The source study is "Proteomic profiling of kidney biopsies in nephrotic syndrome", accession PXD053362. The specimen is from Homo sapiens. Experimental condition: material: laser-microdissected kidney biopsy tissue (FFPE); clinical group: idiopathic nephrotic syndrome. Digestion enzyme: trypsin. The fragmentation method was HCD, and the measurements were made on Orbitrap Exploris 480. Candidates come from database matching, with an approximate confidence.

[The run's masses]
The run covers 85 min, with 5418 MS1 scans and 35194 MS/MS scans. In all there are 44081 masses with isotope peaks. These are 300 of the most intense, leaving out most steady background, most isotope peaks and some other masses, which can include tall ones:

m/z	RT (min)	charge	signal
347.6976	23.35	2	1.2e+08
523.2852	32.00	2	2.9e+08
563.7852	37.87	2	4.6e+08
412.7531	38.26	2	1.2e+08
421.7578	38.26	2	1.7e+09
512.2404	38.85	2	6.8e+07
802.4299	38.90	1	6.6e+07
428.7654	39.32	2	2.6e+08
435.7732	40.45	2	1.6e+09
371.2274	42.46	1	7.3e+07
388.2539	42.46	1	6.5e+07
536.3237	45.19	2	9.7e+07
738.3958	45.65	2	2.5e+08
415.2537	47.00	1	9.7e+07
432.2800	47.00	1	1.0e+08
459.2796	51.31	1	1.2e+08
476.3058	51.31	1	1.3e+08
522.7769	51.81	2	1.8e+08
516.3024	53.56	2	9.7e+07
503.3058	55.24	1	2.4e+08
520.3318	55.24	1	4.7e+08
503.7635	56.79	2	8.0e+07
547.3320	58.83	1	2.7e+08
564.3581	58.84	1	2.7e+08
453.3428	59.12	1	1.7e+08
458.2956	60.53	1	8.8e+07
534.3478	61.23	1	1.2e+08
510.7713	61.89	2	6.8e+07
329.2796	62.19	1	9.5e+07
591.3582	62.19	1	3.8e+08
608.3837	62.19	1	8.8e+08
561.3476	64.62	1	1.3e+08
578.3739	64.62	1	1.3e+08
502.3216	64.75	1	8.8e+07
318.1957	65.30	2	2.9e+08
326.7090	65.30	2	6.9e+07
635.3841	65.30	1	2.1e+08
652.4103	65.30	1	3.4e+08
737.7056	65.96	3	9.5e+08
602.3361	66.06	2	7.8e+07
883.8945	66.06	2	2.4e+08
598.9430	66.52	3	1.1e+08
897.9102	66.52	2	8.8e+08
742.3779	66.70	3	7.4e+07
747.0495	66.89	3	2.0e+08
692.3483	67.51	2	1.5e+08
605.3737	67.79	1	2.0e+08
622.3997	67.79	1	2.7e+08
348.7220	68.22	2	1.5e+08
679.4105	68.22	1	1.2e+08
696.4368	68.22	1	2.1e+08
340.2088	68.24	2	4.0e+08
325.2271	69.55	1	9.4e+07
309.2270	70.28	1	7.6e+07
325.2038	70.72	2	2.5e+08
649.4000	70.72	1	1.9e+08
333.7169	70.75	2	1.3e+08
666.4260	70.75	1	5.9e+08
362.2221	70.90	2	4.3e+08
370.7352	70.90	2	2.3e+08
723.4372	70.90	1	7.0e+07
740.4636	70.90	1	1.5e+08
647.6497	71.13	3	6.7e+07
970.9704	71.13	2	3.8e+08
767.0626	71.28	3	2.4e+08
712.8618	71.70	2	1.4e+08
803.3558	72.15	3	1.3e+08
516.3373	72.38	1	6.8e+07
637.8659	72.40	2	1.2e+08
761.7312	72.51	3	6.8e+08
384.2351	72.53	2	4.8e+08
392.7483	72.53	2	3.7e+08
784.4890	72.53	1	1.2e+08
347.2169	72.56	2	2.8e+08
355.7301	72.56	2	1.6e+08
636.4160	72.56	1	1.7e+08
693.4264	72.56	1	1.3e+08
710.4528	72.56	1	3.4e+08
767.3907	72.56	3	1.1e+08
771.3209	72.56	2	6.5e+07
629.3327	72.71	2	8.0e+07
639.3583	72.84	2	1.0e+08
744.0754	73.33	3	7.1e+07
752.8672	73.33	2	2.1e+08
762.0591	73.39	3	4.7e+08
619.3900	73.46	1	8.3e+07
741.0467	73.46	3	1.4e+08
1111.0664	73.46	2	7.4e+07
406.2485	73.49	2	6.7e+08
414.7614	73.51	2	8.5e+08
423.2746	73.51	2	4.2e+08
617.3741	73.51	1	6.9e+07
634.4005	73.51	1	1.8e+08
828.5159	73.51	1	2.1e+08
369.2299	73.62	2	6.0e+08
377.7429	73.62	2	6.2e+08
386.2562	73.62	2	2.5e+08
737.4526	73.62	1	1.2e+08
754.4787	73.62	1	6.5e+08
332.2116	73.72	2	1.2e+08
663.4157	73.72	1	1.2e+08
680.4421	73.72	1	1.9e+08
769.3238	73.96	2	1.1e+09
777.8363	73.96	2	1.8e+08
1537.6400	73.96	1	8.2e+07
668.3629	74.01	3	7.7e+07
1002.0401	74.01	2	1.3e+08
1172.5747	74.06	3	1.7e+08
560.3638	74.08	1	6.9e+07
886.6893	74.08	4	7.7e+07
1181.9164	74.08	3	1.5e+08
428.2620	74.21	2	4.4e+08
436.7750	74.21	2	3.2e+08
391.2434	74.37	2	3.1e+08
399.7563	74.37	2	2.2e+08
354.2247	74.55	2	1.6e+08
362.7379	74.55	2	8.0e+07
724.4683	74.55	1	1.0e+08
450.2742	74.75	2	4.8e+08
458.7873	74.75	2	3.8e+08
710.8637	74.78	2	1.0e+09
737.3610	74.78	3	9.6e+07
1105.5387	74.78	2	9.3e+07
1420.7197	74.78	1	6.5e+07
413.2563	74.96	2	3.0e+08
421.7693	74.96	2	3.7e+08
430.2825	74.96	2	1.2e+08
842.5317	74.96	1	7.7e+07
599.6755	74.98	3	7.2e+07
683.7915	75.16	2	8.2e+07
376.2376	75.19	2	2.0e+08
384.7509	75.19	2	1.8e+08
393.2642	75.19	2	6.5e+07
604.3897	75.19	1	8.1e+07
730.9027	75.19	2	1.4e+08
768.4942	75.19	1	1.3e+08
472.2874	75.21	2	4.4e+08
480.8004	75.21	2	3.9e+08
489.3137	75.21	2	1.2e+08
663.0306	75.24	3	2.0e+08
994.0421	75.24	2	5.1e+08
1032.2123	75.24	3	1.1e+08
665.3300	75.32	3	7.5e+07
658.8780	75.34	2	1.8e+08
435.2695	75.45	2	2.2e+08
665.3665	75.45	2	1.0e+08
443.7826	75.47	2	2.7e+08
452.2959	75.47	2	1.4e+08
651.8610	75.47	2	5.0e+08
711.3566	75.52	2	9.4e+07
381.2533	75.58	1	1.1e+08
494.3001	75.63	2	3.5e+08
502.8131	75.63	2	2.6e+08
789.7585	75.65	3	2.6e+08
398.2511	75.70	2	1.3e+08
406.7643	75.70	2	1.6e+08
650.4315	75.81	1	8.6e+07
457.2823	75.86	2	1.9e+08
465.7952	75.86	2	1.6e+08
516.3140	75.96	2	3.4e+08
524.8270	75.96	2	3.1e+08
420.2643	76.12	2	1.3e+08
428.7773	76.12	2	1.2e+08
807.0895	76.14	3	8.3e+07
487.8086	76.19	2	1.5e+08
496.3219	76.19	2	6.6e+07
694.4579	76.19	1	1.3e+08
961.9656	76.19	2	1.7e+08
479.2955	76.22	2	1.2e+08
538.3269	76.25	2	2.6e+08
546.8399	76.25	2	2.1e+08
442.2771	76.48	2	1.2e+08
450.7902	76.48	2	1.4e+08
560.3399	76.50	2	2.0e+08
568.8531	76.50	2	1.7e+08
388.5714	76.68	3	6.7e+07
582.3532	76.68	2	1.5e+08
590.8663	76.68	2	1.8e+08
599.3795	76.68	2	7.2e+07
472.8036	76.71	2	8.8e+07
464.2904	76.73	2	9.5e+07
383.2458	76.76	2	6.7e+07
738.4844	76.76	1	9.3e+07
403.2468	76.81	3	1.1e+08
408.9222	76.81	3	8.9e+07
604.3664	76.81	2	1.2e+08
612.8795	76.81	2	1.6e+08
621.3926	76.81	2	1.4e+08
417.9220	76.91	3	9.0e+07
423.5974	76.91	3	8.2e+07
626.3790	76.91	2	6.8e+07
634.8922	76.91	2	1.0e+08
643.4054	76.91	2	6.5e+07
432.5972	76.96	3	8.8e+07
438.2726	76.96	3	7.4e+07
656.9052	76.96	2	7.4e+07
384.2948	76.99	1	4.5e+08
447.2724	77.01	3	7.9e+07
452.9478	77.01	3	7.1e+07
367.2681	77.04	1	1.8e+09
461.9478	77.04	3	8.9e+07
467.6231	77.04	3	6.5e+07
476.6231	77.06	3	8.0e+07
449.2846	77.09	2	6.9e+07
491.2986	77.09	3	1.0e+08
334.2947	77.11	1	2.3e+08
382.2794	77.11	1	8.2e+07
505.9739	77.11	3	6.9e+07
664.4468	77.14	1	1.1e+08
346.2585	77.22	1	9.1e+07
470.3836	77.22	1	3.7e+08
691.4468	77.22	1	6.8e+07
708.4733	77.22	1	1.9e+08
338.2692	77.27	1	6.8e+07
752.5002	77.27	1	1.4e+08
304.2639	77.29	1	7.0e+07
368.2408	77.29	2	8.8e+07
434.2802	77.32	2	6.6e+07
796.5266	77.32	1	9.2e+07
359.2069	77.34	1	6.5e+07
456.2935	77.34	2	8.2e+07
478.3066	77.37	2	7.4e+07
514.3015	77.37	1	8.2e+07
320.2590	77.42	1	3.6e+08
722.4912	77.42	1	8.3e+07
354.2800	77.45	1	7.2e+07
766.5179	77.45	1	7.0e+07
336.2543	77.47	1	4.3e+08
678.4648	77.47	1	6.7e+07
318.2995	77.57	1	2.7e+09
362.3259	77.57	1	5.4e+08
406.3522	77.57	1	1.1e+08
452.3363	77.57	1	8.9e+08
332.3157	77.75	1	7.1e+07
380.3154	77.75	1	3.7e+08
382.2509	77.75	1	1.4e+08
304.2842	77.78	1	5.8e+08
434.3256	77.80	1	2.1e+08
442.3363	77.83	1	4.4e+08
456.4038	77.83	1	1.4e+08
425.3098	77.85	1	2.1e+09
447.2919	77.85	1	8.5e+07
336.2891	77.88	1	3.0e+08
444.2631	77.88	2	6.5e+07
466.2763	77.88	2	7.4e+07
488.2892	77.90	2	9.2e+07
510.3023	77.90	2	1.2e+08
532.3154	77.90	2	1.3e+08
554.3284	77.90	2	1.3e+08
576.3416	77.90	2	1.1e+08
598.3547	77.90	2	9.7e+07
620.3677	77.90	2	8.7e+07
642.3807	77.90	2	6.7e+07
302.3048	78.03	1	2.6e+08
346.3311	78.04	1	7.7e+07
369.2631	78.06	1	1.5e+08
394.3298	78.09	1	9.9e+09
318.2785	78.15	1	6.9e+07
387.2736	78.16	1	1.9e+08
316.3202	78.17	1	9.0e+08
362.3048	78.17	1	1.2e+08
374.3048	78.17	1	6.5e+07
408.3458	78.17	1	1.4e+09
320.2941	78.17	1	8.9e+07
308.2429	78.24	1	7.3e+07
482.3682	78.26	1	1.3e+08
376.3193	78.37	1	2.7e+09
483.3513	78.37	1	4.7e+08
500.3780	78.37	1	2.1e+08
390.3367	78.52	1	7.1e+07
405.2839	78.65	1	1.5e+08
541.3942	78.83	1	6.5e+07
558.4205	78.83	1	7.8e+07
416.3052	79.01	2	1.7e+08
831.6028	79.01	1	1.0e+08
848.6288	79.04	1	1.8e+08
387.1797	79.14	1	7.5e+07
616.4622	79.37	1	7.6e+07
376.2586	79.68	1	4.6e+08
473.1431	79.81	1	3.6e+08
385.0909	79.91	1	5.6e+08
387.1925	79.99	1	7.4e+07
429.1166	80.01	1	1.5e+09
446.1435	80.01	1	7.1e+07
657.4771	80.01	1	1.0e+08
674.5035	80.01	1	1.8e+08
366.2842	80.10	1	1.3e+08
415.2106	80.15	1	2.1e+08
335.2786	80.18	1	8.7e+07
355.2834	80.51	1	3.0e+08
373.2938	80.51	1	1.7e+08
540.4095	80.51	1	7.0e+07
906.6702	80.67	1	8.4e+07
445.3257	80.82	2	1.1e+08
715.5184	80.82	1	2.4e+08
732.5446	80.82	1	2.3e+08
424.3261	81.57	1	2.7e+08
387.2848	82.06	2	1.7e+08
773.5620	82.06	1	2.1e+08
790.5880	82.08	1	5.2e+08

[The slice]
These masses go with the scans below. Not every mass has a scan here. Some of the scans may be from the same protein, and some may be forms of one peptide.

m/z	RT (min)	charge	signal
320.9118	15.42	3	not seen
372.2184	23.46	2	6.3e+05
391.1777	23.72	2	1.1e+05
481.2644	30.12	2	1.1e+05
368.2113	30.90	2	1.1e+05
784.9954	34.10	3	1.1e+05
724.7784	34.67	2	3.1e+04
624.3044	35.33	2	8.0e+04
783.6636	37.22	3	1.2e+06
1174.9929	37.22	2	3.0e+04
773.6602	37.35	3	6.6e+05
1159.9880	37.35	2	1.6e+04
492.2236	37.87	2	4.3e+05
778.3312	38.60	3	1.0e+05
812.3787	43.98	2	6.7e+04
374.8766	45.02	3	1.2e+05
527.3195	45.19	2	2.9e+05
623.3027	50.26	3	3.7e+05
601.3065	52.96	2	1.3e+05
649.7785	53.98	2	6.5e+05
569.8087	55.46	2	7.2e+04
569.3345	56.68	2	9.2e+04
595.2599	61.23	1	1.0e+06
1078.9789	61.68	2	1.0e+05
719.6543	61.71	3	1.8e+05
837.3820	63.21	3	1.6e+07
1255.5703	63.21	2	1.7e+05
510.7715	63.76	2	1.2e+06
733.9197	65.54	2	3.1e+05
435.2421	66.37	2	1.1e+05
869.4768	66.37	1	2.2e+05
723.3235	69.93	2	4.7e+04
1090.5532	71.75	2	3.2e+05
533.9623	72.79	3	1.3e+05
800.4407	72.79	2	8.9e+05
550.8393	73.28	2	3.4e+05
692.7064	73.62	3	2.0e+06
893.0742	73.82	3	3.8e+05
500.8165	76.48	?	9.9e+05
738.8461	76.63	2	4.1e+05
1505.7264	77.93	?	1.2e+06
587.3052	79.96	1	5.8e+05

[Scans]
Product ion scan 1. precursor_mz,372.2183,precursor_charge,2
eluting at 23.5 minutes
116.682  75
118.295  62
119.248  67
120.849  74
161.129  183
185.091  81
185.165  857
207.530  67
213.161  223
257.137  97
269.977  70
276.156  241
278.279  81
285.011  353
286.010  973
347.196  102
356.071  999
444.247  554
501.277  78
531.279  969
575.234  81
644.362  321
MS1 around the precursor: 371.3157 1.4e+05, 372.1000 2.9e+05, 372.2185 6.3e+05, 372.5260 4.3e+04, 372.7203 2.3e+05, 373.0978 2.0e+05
Best hit: VLSPAGSL (0.99)
Protein: Transcription factor HIVEP3 (HIVEP3, Q5T1R4)
Assignments:
185.091 int. SP
185.165 a2
213.161 b2
276.156 y3
347.196 y4
444.247 y5
531.279 y6
644.362 y7

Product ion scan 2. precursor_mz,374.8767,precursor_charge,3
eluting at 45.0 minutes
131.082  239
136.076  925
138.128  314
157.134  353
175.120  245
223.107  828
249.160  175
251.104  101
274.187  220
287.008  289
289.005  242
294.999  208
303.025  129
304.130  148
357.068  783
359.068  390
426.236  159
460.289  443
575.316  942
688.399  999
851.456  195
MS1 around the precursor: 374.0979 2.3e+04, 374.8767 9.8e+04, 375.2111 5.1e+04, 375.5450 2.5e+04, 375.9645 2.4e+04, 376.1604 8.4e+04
Best hit: LASYLDK(+58.01)VR (0.75)
Protein: Keratin, type I cytoskeletal 10 (KRT10, P13645) (or a close relative), a common contaminant, if the peptide is right
Assignments:
136.076 imm. Y
157.134 a2
175.120 y1
223.107 int. SY-28
251.104 int. SY
274.187 y2
426.236 y6^2
460.289 y3
575.316 y4
688.399 y5
851.456 y6

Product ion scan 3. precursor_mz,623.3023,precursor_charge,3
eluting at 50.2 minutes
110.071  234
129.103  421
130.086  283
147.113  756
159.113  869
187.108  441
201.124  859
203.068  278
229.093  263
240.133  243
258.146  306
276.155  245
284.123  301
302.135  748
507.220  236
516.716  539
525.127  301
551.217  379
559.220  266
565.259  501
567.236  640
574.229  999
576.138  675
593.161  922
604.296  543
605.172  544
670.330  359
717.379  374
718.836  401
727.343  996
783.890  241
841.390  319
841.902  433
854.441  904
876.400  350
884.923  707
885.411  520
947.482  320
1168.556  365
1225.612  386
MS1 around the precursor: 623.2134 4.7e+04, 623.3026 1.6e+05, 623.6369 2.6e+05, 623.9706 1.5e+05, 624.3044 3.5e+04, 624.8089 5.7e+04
Best hit: VSDINNGWQHLEQAEK (0.99)
Protein: Alpha-actinin-4 (ACTN4, O43707)
Assignments:
110.071 imm. H
129.103 y1-18
130.086 y1-17
147.113 y1
159.113 a2
187.108 b2
203.068 int. SD
229.093 int. NN
258.146 y2-18
276.155 y2
284.123 b3-18
302.135 b3
604.296 y5
670.330 y11^2
717.379 y6
718.836 y12-17^2
727.343 y12^2
783.890 y13^2
841.390 y14^2
854.441 y7
876.400 y15-17^2
884.923 y15^2
1168.556 y9
1225.612 y10

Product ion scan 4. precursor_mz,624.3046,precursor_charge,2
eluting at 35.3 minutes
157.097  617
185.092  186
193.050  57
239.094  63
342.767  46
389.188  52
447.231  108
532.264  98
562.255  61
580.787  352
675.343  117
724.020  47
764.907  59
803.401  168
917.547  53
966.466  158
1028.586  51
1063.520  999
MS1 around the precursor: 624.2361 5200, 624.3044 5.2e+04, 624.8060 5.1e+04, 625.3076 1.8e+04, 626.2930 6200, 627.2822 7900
Best hit: SPPYQLDSQGR (0.99)
Protein: Basal cell adhesion molecule (BCAM, P50895)
Assignments:
157.097 a2
185.092 b2
447.231 y4
532.264 y9^2
562.255 y5
580.787 y10^2
675.343 y6
803.401 y7
966.466 y8
1063.520 y9

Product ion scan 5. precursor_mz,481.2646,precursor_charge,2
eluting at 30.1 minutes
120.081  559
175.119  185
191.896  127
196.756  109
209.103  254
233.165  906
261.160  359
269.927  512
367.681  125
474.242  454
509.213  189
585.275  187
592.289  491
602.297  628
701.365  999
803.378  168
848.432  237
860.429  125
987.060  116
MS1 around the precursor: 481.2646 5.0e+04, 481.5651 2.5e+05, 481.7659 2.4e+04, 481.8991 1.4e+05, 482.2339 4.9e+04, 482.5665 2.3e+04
Best hit: LFVQGNQR (0.99)
Protein: Collagen alpha-3(IV) chain (COL4A3, Q01955)
Assignments:
120.081 imm. F
175.119 y1
233.165 a2
261.160 b2
474.242 y4
585.275 y5-17
602.297 y5
701.365 y6
848.432 y7

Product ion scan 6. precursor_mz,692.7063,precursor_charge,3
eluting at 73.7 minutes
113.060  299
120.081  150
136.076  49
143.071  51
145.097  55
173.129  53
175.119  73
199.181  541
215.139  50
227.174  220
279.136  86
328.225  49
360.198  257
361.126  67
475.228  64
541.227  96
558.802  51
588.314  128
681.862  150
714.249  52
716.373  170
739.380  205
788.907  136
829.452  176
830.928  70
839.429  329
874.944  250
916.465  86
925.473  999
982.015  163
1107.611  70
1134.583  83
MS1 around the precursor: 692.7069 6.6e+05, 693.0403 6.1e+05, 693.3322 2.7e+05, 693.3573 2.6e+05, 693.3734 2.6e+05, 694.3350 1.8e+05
Best hit: ILTATVDNANVLLQIDNAR plus a sodium ion in place of a proton (+21.982 Da), site not determined (0.90)
Protein: Keratin, type I cytoskeletal 14 (KRT14, P02533) (or a close relative), a common contaminant
Assignments:
175.119 y1
199.181 a2
215.139 int. LT
227.174 b2
328.225 b3
360.198 y3
475.228 y4
588.314 y5
716.373 y6
739.380 y13^2
788.907 y14^2
829.452 y7
830.928 y15-17^2
839.429 y15^2
874.944 y16^2
916.465 y17-18^2
925.473 y17^2
982.015 y18^2
1134.583 b11

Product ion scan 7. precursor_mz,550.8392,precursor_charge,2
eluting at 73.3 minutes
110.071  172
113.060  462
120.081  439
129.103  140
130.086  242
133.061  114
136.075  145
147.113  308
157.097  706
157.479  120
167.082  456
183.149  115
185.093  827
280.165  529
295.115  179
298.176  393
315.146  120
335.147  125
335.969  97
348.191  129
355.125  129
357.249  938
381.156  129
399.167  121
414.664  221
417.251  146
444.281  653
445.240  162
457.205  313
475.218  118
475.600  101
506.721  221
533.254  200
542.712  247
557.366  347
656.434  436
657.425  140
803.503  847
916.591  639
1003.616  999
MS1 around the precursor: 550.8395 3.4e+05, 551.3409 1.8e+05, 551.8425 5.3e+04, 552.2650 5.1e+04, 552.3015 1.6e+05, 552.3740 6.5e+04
Best hit: PSLFVLSPIK (0.99)
Protein: Isoform 2 of Synaptopodin (SYNPO, Q8N3V7-2) (or a close relative)
Assignments:
120.081 imm. F
129.103 y1-18
130.086 y1-17
147.113 y1
157.097 a2
167.082 b2-18
185.093 b2
280.165 b3-18
298.176 b3
348.191 int. SLF
357.249 y3
417.251 a4
444.281 y4
445.240 b4
557.366 y5
656.434 y6
803.503 y7
916.591 y8
1003.616 y9

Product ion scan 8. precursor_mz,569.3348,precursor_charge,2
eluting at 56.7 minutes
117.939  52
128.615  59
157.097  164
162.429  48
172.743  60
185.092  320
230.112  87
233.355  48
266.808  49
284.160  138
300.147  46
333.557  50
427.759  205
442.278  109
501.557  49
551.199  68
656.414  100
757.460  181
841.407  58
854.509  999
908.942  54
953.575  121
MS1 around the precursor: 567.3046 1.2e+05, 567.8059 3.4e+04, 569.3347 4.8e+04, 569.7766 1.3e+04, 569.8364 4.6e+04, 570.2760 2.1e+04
Best hit: SPVPTTLPGLR (0.99)
Protein: Tensin-2 (TNS2, Q63HR2)
Assignments:
157.097 a2
185.092 b2
284.160 b3
427.759 y8^2
442.278 y4
656.414 y6
757.460 y7
854.509 y8
953.575 y9

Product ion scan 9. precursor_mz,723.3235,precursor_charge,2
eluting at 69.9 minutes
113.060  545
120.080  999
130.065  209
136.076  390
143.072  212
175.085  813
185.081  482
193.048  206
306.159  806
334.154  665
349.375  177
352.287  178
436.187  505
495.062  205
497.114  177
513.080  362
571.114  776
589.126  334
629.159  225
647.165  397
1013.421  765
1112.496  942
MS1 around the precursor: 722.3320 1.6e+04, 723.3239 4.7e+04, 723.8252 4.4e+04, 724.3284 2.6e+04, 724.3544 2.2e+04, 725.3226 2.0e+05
Best hit: FWVGDELYC(+57.02)EK (0.80)
Protein: PDZ and LIM domain protein 2 (PDLIM2, Q96JY6), if the peptide is right
Assignments:
120.080 imm. F
136.076 imm. Y
306.159 a2
334.154 b2
436.187 y3
1013.421 y8
1112.496 y9

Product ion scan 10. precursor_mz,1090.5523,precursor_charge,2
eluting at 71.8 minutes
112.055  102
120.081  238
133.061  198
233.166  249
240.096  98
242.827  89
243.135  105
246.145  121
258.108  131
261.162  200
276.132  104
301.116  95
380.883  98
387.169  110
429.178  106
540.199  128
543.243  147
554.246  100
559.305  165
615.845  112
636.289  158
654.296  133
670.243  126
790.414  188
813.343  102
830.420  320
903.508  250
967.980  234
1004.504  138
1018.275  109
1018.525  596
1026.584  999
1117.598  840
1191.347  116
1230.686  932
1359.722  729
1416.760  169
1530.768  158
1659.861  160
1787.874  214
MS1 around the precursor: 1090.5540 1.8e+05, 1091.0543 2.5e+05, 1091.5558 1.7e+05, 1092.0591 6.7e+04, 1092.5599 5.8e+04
Best hit: none found

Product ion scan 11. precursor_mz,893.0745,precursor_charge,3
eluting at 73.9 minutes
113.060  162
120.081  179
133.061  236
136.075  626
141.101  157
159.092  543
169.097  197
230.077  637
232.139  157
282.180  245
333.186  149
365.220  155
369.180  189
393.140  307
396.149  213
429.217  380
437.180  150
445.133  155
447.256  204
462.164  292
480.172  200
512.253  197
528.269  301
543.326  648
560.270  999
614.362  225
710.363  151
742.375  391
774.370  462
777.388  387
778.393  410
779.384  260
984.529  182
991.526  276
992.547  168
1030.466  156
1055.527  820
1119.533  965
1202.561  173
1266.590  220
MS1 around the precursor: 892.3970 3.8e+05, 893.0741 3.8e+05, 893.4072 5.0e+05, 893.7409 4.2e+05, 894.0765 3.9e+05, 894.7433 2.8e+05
Best hit: NDYSYWLSTPALM(+15.99)PMNM(+31.99)APITGR (0.30); or NDYSYWLSTP(+15.99)ALMPMNM(+31.99)APITGR (0.05)
The fragments leave the site open.
Protein: Collagen alpha-3(IV) chain (COL4A3, Q01955), if the peptide is right
Assignments (top candidate):
136.075 imm. Y
141.101 int. PA-28
159.092 imm. W
169.097 int. PA
230.077 b2
232.139 y2
282.180 int. PAL
333.186 y3
393.140 b3
429.217 int. PALM(+15.99)
437.180 int. SYW
462.164 b4-18
480.172 b4
543.326 y5
560.270 y10^2
614.362 y6
742.375 y14-64^2
774.370 y14^2
777.388 y7
1119.533 y10
1202.561 y11-64

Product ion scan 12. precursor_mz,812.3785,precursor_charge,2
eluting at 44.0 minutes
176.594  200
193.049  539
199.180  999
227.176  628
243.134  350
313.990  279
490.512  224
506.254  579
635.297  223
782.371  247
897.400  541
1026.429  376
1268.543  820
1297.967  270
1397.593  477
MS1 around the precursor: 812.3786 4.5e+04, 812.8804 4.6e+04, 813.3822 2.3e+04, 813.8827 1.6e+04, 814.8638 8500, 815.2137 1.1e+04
Best hit: LLEGGQEDFESSGAGK (0.90)
Protein: Keratin, type I cytoskeletal 9 (KRT9, P35527) (or a close relative), a common contaminant
Assignments:
199.180 a2
227.176 b2
243.134 int. LE
506.254 y6
635.297 y7
782.371 y8
897.400 y9
1026.429 y10
1268.543 y13
1397.593 y14

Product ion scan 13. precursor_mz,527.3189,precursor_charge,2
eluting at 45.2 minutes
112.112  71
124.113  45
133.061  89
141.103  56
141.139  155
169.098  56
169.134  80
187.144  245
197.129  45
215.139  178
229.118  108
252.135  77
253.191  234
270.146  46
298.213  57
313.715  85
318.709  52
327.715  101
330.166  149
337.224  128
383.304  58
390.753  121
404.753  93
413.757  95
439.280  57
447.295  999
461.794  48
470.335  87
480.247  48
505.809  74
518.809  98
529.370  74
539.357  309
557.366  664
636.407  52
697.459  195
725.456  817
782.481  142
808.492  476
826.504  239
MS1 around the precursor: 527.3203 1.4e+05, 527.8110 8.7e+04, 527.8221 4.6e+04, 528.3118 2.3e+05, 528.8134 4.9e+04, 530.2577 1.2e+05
Best hit: ALLDPKGILN (0.25)
Protein: D-2-hydroxyglutarate dehydrogenase, mitochondrial (D2HGDH, Q8N465), if the peptide is right
Assignments:
133.061 y1
229.118 y2-17
298.213 b3
404.753 b8^2
518.809 precursor-17^2
808.492 b8

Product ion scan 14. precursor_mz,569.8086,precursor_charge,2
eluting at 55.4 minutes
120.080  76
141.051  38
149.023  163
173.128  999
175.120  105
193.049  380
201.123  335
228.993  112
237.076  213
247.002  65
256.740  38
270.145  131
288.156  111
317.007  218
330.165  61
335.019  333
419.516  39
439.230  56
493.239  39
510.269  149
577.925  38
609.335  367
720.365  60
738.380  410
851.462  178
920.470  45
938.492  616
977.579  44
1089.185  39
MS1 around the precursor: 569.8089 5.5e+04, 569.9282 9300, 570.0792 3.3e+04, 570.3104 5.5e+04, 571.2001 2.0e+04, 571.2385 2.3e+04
Best hit: SLSLEVATYR (0.99)
Protein: Nestin (NES, P48681)
Assignments:
173.128 a2
175.120 y1
201.123 b2
270.145 b3-18
288.156 b3
330.165 int. SLE
439.230 y3
493.239 y4-17
510.269 y4
609.335 y5
720.365 y6-18
738.380 y6
851.462 y7
938.492 y8

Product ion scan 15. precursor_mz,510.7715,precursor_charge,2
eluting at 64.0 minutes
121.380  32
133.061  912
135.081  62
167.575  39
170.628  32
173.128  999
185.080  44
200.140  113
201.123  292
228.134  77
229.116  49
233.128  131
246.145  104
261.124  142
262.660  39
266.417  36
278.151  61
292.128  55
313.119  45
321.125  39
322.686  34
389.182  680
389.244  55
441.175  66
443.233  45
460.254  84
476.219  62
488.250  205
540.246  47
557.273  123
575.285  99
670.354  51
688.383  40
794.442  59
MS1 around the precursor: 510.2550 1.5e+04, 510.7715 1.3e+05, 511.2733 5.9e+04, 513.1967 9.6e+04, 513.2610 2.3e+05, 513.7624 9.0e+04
Best hit: no reliable match

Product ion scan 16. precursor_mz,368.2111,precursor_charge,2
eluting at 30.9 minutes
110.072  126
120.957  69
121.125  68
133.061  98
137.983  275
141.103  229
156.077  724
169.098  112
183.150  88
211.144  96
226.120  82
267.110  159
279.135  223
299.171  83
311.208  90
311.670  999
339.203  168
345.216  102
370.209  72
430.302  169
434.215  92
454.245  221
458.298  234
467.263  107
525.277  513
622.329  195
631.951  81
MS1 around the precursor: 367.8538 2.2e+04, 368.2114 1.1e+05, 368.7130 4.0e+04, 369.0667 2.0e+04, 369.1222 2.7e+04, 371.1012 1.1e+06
Best hit: LPAGLQH (0.99)
Protein: Podocin (NPHS2, Q9NP85)
Assignments:
110.072 imm. H
141.103 int. PA-28
156.077 y1
169.098 int. PA
183.150 a2
211.144 b2
226.120 int. PAG
267.110 y2-17
299.171 int. GLQ
311.208 a4
311.670 y6^2
339.203 b4
370.209 int. AGLQ
454.245 y4
467.263 int. PAGLQ
525.277 y5
622.329 y6

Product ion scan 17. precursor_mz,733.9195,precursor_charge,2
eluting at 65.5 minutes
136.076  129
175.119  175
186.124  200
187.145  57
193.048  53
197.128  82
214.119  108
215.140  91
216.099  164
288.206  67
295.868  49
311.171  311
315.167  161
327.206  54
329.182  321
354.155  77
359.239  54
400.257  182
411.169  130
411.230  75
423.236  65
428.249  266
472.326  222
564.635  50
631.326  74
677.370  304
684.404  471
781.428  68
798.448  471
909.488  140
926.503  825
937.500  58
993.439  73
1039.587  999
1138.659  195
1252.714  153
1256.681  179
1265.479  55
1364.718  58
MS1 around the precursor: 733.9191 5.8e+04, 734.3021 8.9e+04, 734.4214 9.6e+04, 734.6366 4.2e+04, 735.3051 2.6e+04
Best hit: ITNVLQNPDLALR (0.99)
Protein: Clathrin heavy chain 1 (CLTC, Q00610)
Assignments:
175.119 y1
186.124 int. NV-28
187.145 a2
197.128 b2-18
214.119 int. NV
215.140 b2
216.099 int. TN
288.206 y2
311.171 b3-18
315.167 int. TNV
327.206 int. NVL
329.182 b3
359.239 y3
400.257 a4
411.230 b4-17
428.249 b4
472.326 y4
677.370 y12^2
684.404 y6
781.428 y7-17
798.448 y7
909.488 y8-17
926.503 y8
1039.587 y9
1138.659 y10
1252.714 y11

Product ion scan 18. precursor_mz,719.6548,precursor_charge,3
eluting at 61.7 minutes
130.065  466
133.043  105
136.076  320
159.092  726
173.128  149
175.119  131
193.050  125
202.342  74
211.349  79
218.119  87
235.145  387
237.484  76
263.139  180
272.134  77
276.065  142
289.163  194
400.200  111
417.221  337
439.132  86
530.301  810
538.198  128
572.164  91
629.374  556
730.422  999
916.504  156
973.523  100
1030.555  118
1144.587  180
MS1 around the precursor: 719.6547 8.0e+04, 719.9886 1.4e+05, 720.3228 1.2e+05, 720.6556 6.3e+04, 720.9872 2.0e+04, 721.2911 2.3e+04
Best hit: VYC(+57.02)DMNTENGGWTVIQNR (0.99)
Protein: Fibrinogen beta chain (FGB, P02675)
Assignments:
133.043 imm. C(cam)
136.076 imm. Y
159.092 imm. W
175.119 y1
235.145 a2
263.139 b2
272.134 y2-17
276.065 int. C(+57.02)D
289.163 y2
417.221 y3
439.132 int. YC(+57.02)D
530.301 y4
538.198 b4
629.374 y5
730.422 y6
916.504 y7
973.523 y8
1144.587 y10

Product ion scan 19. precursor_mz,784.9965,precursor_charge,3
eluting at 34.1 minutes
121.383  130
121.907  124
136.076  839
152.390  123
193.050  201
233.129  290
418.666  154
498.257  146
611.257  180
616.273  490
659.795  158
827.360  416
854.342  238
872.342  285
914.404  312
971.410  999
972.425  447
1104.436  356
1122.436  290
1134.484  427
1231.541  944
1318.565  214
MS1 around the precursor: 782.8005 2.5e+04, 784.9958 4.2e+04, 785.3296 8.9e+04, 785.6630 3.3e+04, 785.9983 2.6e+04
Best hit: HGSGSGQSSSYSPYGSGSGW(+3.99)SSSR (0.35)
Protein: Hornerin (HRNR, Q86YZ3), a common contaminant, if the peptide is right
Assignments:
136.076 imm. Y
611.257 b7
616.273 y12^2
659.795 y13^2
827.360 y8
854.342 b10-18
872.342 b10
914.404 y9
971.410 y10
1104.436 b12-18
1122.436 b12
1134.484 y11
1231.541 y12
1318.565 y13

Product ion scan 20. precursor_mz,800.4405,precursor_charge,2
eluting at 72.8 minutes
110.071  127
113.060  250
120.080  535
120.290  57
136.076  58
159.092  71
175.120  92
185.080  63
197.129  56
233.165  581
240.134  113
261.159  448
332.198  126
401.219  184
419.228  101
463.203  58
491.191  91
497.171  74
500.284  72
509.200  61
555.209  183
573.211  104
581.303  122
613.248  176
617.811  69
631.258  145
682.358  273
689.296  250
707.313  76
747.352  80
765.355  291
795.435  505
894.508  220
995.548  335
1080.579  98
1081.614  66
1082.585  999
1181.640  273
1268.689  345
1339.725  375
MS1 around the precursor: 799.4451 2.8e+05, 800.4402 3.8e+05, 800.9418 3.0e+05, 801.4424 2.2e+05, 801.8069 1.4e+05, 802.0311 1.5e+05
Best hit: FLASVSTVLTSK(+27.99)YR (0.90)
Protein: Hemoglobin subunit alpha (HBA1, P69905) (or a close relative)
Assignments:
120.080 imm. F
136.076 imm. Y
175.120 y1
233.165 a2
261.159 b2
332.198 b3
401.219 b4-18
419.228 b4
500.284 b5-18
581.303 y4
682.358 y5
795.435 y6
894.508 y7
995.548 y8
1082.585 y9
1181.640 y10
1268.689 y11
1339.725 y12

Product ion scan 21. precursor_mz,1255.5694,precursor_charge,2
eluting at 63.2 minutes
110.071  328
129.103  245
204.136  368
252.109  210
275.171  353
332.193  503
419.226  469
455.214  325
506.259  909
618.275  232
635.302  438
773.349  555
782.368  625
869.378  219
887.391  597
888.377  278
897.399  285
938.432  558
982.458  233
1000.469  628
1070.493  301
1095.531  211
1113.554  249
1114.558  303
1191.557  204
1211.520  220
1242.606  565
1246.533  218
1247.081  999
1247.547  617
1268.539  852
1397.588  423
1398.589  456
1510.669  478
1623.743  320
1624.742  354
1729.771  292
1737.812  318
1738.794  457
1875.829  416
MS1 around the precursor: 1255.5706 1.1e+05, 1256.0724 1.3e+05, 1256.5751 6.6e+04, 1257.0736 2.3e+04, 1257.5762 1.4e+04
Compared with scan 12, the neutral mass is about 886.38 Da heavier. Recurring here: scan 12's y6, y7, y8, y9, y13 and y14. Shifted by that mass: scan 12's b2 to 1113.554 (b9 here).
Best hit: EIETYHNLLEGGQEDFESSGAGK (0.99)
Protein: Keratin, type I cytoskeletal 9 (KRT9, P35527) (or a close relative), a common contaminant
Assignments:
110.071 imm. H
129.103 y1-18
204.136 y2
252.109 int. HN
275.171 y3
332.193 y4
419.226 y5
455.214 b4-18
506.259 y6
618.275 b5-18
635.302 y7
773.349 b6
782.368 y8
869.378 b7-18
887.391 b7
897.399 y9
938.432 b16^2
982.458 b8-18
1000.469 b8
1113.554 b9
1114.558 b9 13C
1211.520 y12
1242.606 b10
1268.539 y13
1397.588 y14
1398.589 y14 13C
1510.669 y15
1623.743 y16
1624.742 y16 13C
1737.812 y17
1875.829 b16

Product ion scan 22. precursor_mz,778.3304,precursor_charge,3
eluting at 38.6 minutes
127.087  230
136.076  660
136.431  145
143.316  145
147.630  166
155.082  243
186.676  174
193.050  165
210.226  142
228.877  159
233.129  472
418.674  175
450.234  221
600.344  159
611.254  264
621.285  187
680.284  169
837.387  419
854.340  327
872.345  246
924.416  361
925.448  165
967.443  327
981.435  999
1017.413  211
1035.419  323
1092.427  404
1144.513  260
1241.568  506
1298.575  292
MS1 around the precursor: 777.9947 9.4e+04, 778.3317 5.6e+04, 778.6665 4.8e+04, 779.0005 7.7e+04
Best hit: HGSGSGQSSSYGPYGSGSGWSSSR(+14.02) (0.35)
Protein: Hornerin (HRNR, Q86YZ3), a common contaminant, if the peptide is right
Assignments:
127.087 int. GP-28
136.076 imm. Y
155.082 int. GP
450.234 y4
611.254 b7
621.285 y12^2
680.284 b8-18
837.387 y8
854.340 b10-18
872.345 b10
924.416 y9
981.435 y10
1017.413 b11-18
1035.419 b11
1092.427 b12
1144.513 y11
1241.568 y12
1298.575 y13

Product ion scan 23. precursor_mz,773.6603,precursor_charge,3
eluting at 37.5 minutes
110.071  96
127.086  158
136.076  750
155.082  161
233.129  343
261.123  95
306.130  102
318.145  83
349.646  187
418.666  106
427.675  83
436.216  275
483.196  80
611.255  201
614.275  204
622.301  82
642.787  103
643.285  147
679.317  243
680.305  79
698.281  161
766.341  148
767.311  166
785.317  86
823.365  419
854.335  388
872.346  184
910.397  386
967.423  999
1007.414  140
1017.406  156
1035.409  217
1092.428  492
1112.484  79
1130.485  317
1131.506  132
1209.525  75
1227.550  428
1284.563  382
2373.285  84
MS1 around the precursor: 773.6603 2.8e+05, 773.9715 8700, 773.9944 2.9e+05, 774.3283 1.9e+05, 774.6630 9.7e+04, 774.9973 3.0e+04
Best hit: HGSGSGQSSSYGPYGSGSGWSSSR (0.99)
Protein: Hornerin (HRNR, Q86YZ3), a common contaminant
Assignments:
110.071 imm. H
127.086 int. GP-28
136.076 imm. Y
155.082 int. GP
233.129 int. PY-28
261.123 int. PY
306.130 b7^2
318.145 int. YGP
349.646 b8^2
427.675 b10-18^2
436.216 y4
483.196 b6
611.255 b7
614.275 y12^2
622.301 y5
642.787 y13^2
643.285 y13^2 13C
679.317 y6
698.281 b8
766.341 y7
767.311 b9-18
785.317 b9
823.365 y8
854.335 b10-18
872.346 b10
910.397 y9
967.423 y10
1007.414 a11
1017.406 b11-18
1035.409 b11
1092.428 b12
1112.484 y11-18
1130.485 y11
1209.525 y12-18
1227.550 y12
1284.563 y13

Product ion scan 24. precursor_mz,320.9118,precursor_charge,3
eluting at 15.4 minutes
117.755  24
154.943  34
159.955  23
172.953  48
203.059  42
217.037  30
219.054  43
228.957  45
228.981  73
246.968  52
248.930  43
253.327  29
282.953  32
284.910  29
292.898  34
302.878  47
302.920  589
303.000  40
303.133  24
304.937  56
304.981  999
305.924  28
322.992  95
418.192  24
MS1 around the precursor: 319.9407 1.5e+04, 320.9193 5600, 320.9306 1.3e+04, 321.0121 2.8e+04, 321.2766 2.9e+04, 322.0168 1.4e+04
Best hit: unidentified

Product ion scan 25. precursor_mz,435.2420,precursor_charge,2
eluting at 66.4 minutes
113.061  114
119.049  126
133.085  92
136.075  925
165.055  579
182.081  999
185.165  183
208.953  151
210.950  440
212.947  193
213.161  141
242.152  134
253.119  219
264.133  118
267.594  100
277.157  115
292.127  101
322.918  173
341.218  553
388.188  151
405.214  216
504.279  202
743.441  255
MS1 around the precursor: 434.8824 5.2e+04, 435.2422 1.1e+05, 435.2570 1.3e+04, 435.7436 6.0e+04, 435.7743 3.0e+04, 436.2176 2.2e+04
Best hit: VIQYLAY (0.98)
Protein: Myosin-9 (MYH9, P35579)
Assignments:
136.075 imm. Y
182.081 y1
185.165 a2
213.161 b2
242.152 int. IQ
253.119 y2
264.133 int. QY-28
277.157 int. YL
292.127 int. QY
341.218 b3
405.214 int. IQY
504.279 b4

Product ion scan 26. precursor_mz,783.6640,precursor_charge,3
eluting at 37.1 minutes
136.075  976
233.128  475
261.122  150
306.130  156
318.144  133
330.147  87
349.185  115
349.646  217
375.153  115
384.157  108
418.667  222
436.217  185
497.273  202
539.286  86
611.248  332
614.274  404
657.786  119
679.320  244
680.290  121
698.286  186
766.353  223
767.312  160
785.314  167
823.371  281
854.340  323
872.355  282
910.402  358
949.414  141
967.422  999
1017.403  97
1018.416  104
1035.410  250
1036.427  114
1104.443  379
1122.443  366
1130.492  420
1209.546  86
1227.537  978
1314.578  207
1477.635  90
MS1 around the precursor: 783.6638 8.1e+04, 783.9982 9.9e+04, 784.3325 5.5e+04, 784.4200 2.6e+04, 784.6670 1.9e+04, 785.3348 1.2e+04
Best hit: HGSGSGQSSSYSPYGSGSGWSSSR (0.99)
Protein: Hornerin (HRNR, Q86YZ3), a common contaminant
Assignments:
136.075 imm. Y
233.128 int. PY-28
261.122 int. PY
306.130 b7^2
318.144 int. PYG
349.185 y3
349.646 b8^2
384.157 b9-18^2
436.217 y4
611.248 b7
614.274 y12^2
657.786 y13^2
679.320 y6
698.286 b8
766.353 y7
767.312 b9-18
785.314 b9
823.371 y8
854.340 b10-18
872.355 b10
910.402 y9
949.414 y10-18
967.422 y10
1017.403 b11-18
1035.410 b11
1104.443 b12-18
1122.443 b12
1130.492 y11
1209.546 y12-18
1227.537 y12
1314.578 y13
1477.635 y14

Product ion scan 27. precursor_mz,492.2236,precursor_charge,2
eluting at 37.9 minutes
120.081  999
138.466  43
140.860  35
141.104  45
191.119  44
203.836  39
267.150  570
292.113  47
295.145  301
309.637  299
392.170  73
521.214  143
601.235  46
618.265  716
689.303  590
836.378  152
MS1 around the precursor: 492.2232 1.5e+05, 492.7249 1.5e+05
Best hit: FFAPEC(+57.02)GR (0.99)
Protein: PDZ and LIM domain protein 5 (PDLIM5, Q96HC4)
Assignments:
120.081 imm. F
267.150 a2
295.145 b2
309.637 y5^2
392.170 y3
521.214 y4
601.235 y5-17
618.265 y5
689.303 y6
836.378 y7

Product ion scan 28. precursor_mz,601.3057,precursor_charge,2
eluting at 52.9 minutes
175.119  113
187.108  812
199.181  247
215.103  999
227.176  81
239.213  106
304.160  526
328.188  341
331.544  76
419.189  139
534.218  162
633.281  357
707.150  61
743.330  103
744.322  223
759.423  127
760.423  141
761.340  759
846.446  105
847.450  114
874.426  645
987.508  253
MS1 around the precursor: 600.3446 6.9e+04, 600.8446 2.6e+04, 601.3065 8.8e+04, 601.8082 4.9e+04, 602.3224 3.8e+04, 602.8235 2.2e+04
Best hit: DVLLQVDDER (0.99)
Protein: Myosin-9 (MYH9, P35579)
Assignments:
175.119 y1
187.108 a2
199.181 int. LL-28
215.103 b2
227.176 int. LL
304.160 y2
328.188 b3
419.189 y3
534.218 y4
633.281 y5
743.330 y6-18
744.322 y6-17
761.340 y6
874.426 y7
987.508 y8

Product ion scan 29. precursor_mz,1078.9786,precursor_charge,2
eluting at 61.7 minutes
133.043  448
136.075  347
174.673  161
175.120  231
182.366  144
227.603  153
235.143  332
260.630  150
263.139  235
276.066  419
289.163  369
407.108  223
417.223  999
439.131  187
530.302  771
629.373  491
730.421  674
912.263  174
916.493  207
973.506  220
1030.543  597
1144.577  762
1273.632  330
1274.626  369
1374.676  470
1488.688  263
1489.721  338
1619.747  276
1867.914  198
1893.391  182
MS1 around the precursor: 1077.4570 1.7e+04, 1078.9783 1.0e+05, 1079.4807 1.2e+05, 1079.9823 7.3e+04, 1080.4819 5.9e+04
Same neutral mass as scan 18, at another charge and at about the same time. Shared peaks include that scan's y2, y3, y4, y5, y6, y7, y8 and y10.
Best hit: VYC(+57.02)DMNTENGGWTVIQNR (0.99)
Protein: Fibrinogen beta chain (FGB, P02675)
Assignments:
133.043 imm. C(cam)
136.075 imm. Y
175.120 y1
235.143 a2
263.139 b2
276.066 int. C(+57.02)D
289.163 y2
407.108 int. C(+57.02)DM
417.223 y3
439.131 int. YC(+57.02)D
530.302 y4
629.373 y5
730.421 y6
916.493 y7
973.506 y8
1030.543 y9
1144.577 y10
1273.632 y11
1274.626 y11 13C
1374.676 y12
1619.747 y14

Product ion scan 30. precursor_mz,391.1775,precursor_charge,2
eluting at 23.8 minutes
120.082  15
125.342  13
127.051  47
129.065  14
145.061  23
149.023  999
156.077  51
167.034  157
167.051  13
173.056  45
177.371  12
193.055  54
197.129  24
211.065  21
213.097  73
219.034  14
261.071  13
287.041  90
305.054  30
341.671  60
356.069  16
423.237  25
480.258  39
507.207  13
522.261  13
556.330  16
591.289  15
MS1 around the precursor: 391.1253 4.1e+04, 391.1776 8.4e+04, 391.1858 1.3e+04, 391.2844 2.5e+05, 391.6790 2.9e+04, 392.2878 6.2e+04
Best hit: GDEGPIGH (0.85)
Protein: Collagen alpha-2(IV) chain (COL4A2, P08572)
Assignments:
145.061 a2
156.077 y1
173.056 b2
213.097 y2
423.237 y4
480.258 y5
591.289 y6-18

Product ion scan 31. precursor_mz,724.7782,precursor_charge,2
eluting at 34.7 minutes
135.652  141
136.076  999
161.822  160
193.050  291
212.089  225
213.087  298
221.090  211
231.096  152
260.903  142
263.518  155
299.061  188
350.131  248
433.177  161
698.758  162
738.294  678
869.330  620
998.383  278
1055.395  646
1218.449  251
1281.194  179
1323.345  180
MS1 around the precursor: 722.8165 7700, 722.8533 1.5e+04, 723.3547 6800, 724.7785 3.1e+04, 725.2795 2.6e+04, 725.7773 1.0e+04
Best hit: no confident match

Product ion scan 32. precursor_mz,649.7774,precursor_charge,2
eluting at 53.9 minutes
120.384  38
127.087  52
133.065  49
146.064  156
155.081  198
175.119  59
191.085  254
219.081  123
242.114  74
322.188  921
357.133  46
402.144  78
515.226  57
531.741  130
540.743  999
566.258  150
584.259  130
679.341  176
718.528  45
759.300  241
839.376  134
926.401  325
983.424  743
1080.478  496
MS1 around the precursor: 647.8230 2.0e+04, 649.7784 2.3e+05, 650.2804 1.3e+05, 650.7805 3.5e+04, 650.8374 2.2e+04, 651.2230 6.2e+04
Best hit: MSPGSC(+57.02)LEDFR (0.99)
Protein: Collagen alpha-4(IV) chain (COL4A4, P53420)
Assignments:
127.087 int. PG-28
155.081 int. PG
175.119 y1
191.085 a2
219.081 b2
242.114 int. SPG
322.188 y2
402.144 int. PGSC(+57.02)
515.226 int. PGSC(+57.02)L
531.741 y9-18^2
540.743 y9^2
566.258 y4
584.259 y10^2
679.341 y5
839.376 y6
926.401 y7
983.424 y8
1080.478 y9

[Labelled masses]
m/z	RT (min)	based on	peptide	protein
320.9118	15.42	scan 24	unlabelled	-
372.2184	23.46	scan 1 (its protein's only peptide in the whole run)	VLSPAGSL	HIVEP3 (rests on one peptide)
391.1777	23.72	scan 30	GDEGPIGH	COL4A2
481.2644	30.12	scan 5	LFVQGNQR	COL4A3
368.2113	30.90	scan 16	LPAGLQH	NPHS2
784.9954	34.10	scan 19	HGSGSGQSSSYSPYGSGSGW(+3.99)SSSR (only a guess)	HRNR, a contaminant, if the peptide is right
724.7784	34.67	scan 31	unlabelled	-
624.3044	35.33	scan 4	SPPYQLDSQGR	BCAM
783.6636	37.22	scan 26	HGSGSGQSSSYSPYGSGSGWSSSR	HRNR, a contaminant
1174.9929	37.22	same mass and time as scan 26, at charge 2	HGSGSGQSSSYSPYGSGSGWSSSR	HRNR, a contaminant
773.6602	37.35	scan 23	HGSGSGQSSSYGPYGSGSGWSSSR	HRNR, a contaminant
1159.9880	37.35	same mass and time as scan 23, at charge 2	HGSGSGQSSSYGPYGSGSGWSSSR	HRNR, a contaminant
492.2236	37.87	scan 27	FFAPEC(+57.02)GR	PDLIM5
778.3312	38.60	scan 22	HGSGSGQSSSYGPYGSGSGWSSSR(+14.02) (only a guess)	HRNR, a contaminant, if the peptide is right
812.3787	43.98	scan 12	LLEGGQEDFESSGAGK	KRT9 (or a close relative), a contaminant
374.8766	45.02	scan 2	LASYLDK(+58.01)VR (uncertain)	KRT10 (or a close relative), a contaminant, if the peptide is right
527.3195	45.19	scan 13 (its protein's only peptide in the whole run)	ALLDPKGILN (only a guess)	D2HGDH, if the peptide is right (rests on one peptide)
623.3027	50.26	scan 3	VSDINNGWQHLEQAEK	ACTN4
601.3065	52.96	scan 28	DVLLQVDDER	MYH9
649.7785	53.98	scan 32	MSPGSC(+57.02)LEDFR	COL4A4
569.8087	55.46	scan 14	SLSLEVATYR	NES
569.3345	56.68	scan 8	SPVPTTLPGLR	TNS2
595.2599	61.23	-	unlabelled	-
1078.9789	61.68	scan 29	VYC(+57.02)DMNTENGGWTVIQNR	FGB
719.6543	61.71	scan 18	VYC(+57.02)DMNTENGGWTVIQNR	FGB
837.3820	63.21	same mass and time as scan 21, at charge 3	EIETYHNLLEGGQEDFESSGAGK	KRT9 (or a close relative), a contaminant
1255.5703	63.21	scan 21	EIETYHNLLEGGQEDFESSGAGK	KRT9 (or a close relative), a contaminant
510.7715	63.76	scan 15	unlabelled	-
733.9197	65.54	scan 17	ITNVLQNPDLALR	CLTC
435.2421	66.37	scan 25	VIQYLAY	MYH9
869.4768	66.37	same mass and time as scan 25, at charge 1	VIQYLAY	MYH9
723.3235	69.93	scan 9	FWVGDELYC(+57.02)EK (uncertain)	PDLIM2, if the peptide is right
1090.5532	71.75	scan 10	unlabelled	-
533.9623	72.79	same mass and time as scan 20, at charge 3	FLASVSTVLTSK(+27.99)YR	HBA1 (or a close relative)
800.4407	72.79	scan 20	FLASVSTVLTSK(+27.99)YR	HBA1 (or a close relative)
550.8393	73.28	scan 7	PSLFVLSPIK	SYNPO (or a close relative)
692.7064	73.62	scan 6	ILTATVDNANVLLQIDNAR, carrying a sodium ion in place of a proton (+21.982 Da) at an undetermined site	KRT14 (or a close relative), a contaminant
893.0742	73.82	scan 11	NDYSYWLSTPALM(+15.99)PMNM(+31.99)APITGR (only a guess)	COL4A3, if the peptide is right
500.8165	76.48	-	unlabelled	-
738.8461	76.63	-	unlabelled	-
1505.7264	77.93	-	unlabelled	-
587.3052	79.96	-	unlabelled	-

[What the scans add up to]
- Scans 12 and 21: 2 peptides of Keratin, type I cytoskeletal 9 (KRT9, P35527), a common contaminant. These scans cover residues 450-472 of its 623 residues.
- Scans 23 and 26: 2 peptides of Hornerin (HRNR, Q86YZ3), a common contaminant. These scans cover residues 1484-1507 and 1954-1977 of its 2850 residues. Scans 19 and 22 may belong here too.
- Scans 25 and 28: 2 peptides of Myosin-9 (MYH9, P35579). These scans cover residues 187-193 and 1846-1855 of its 1960 residues.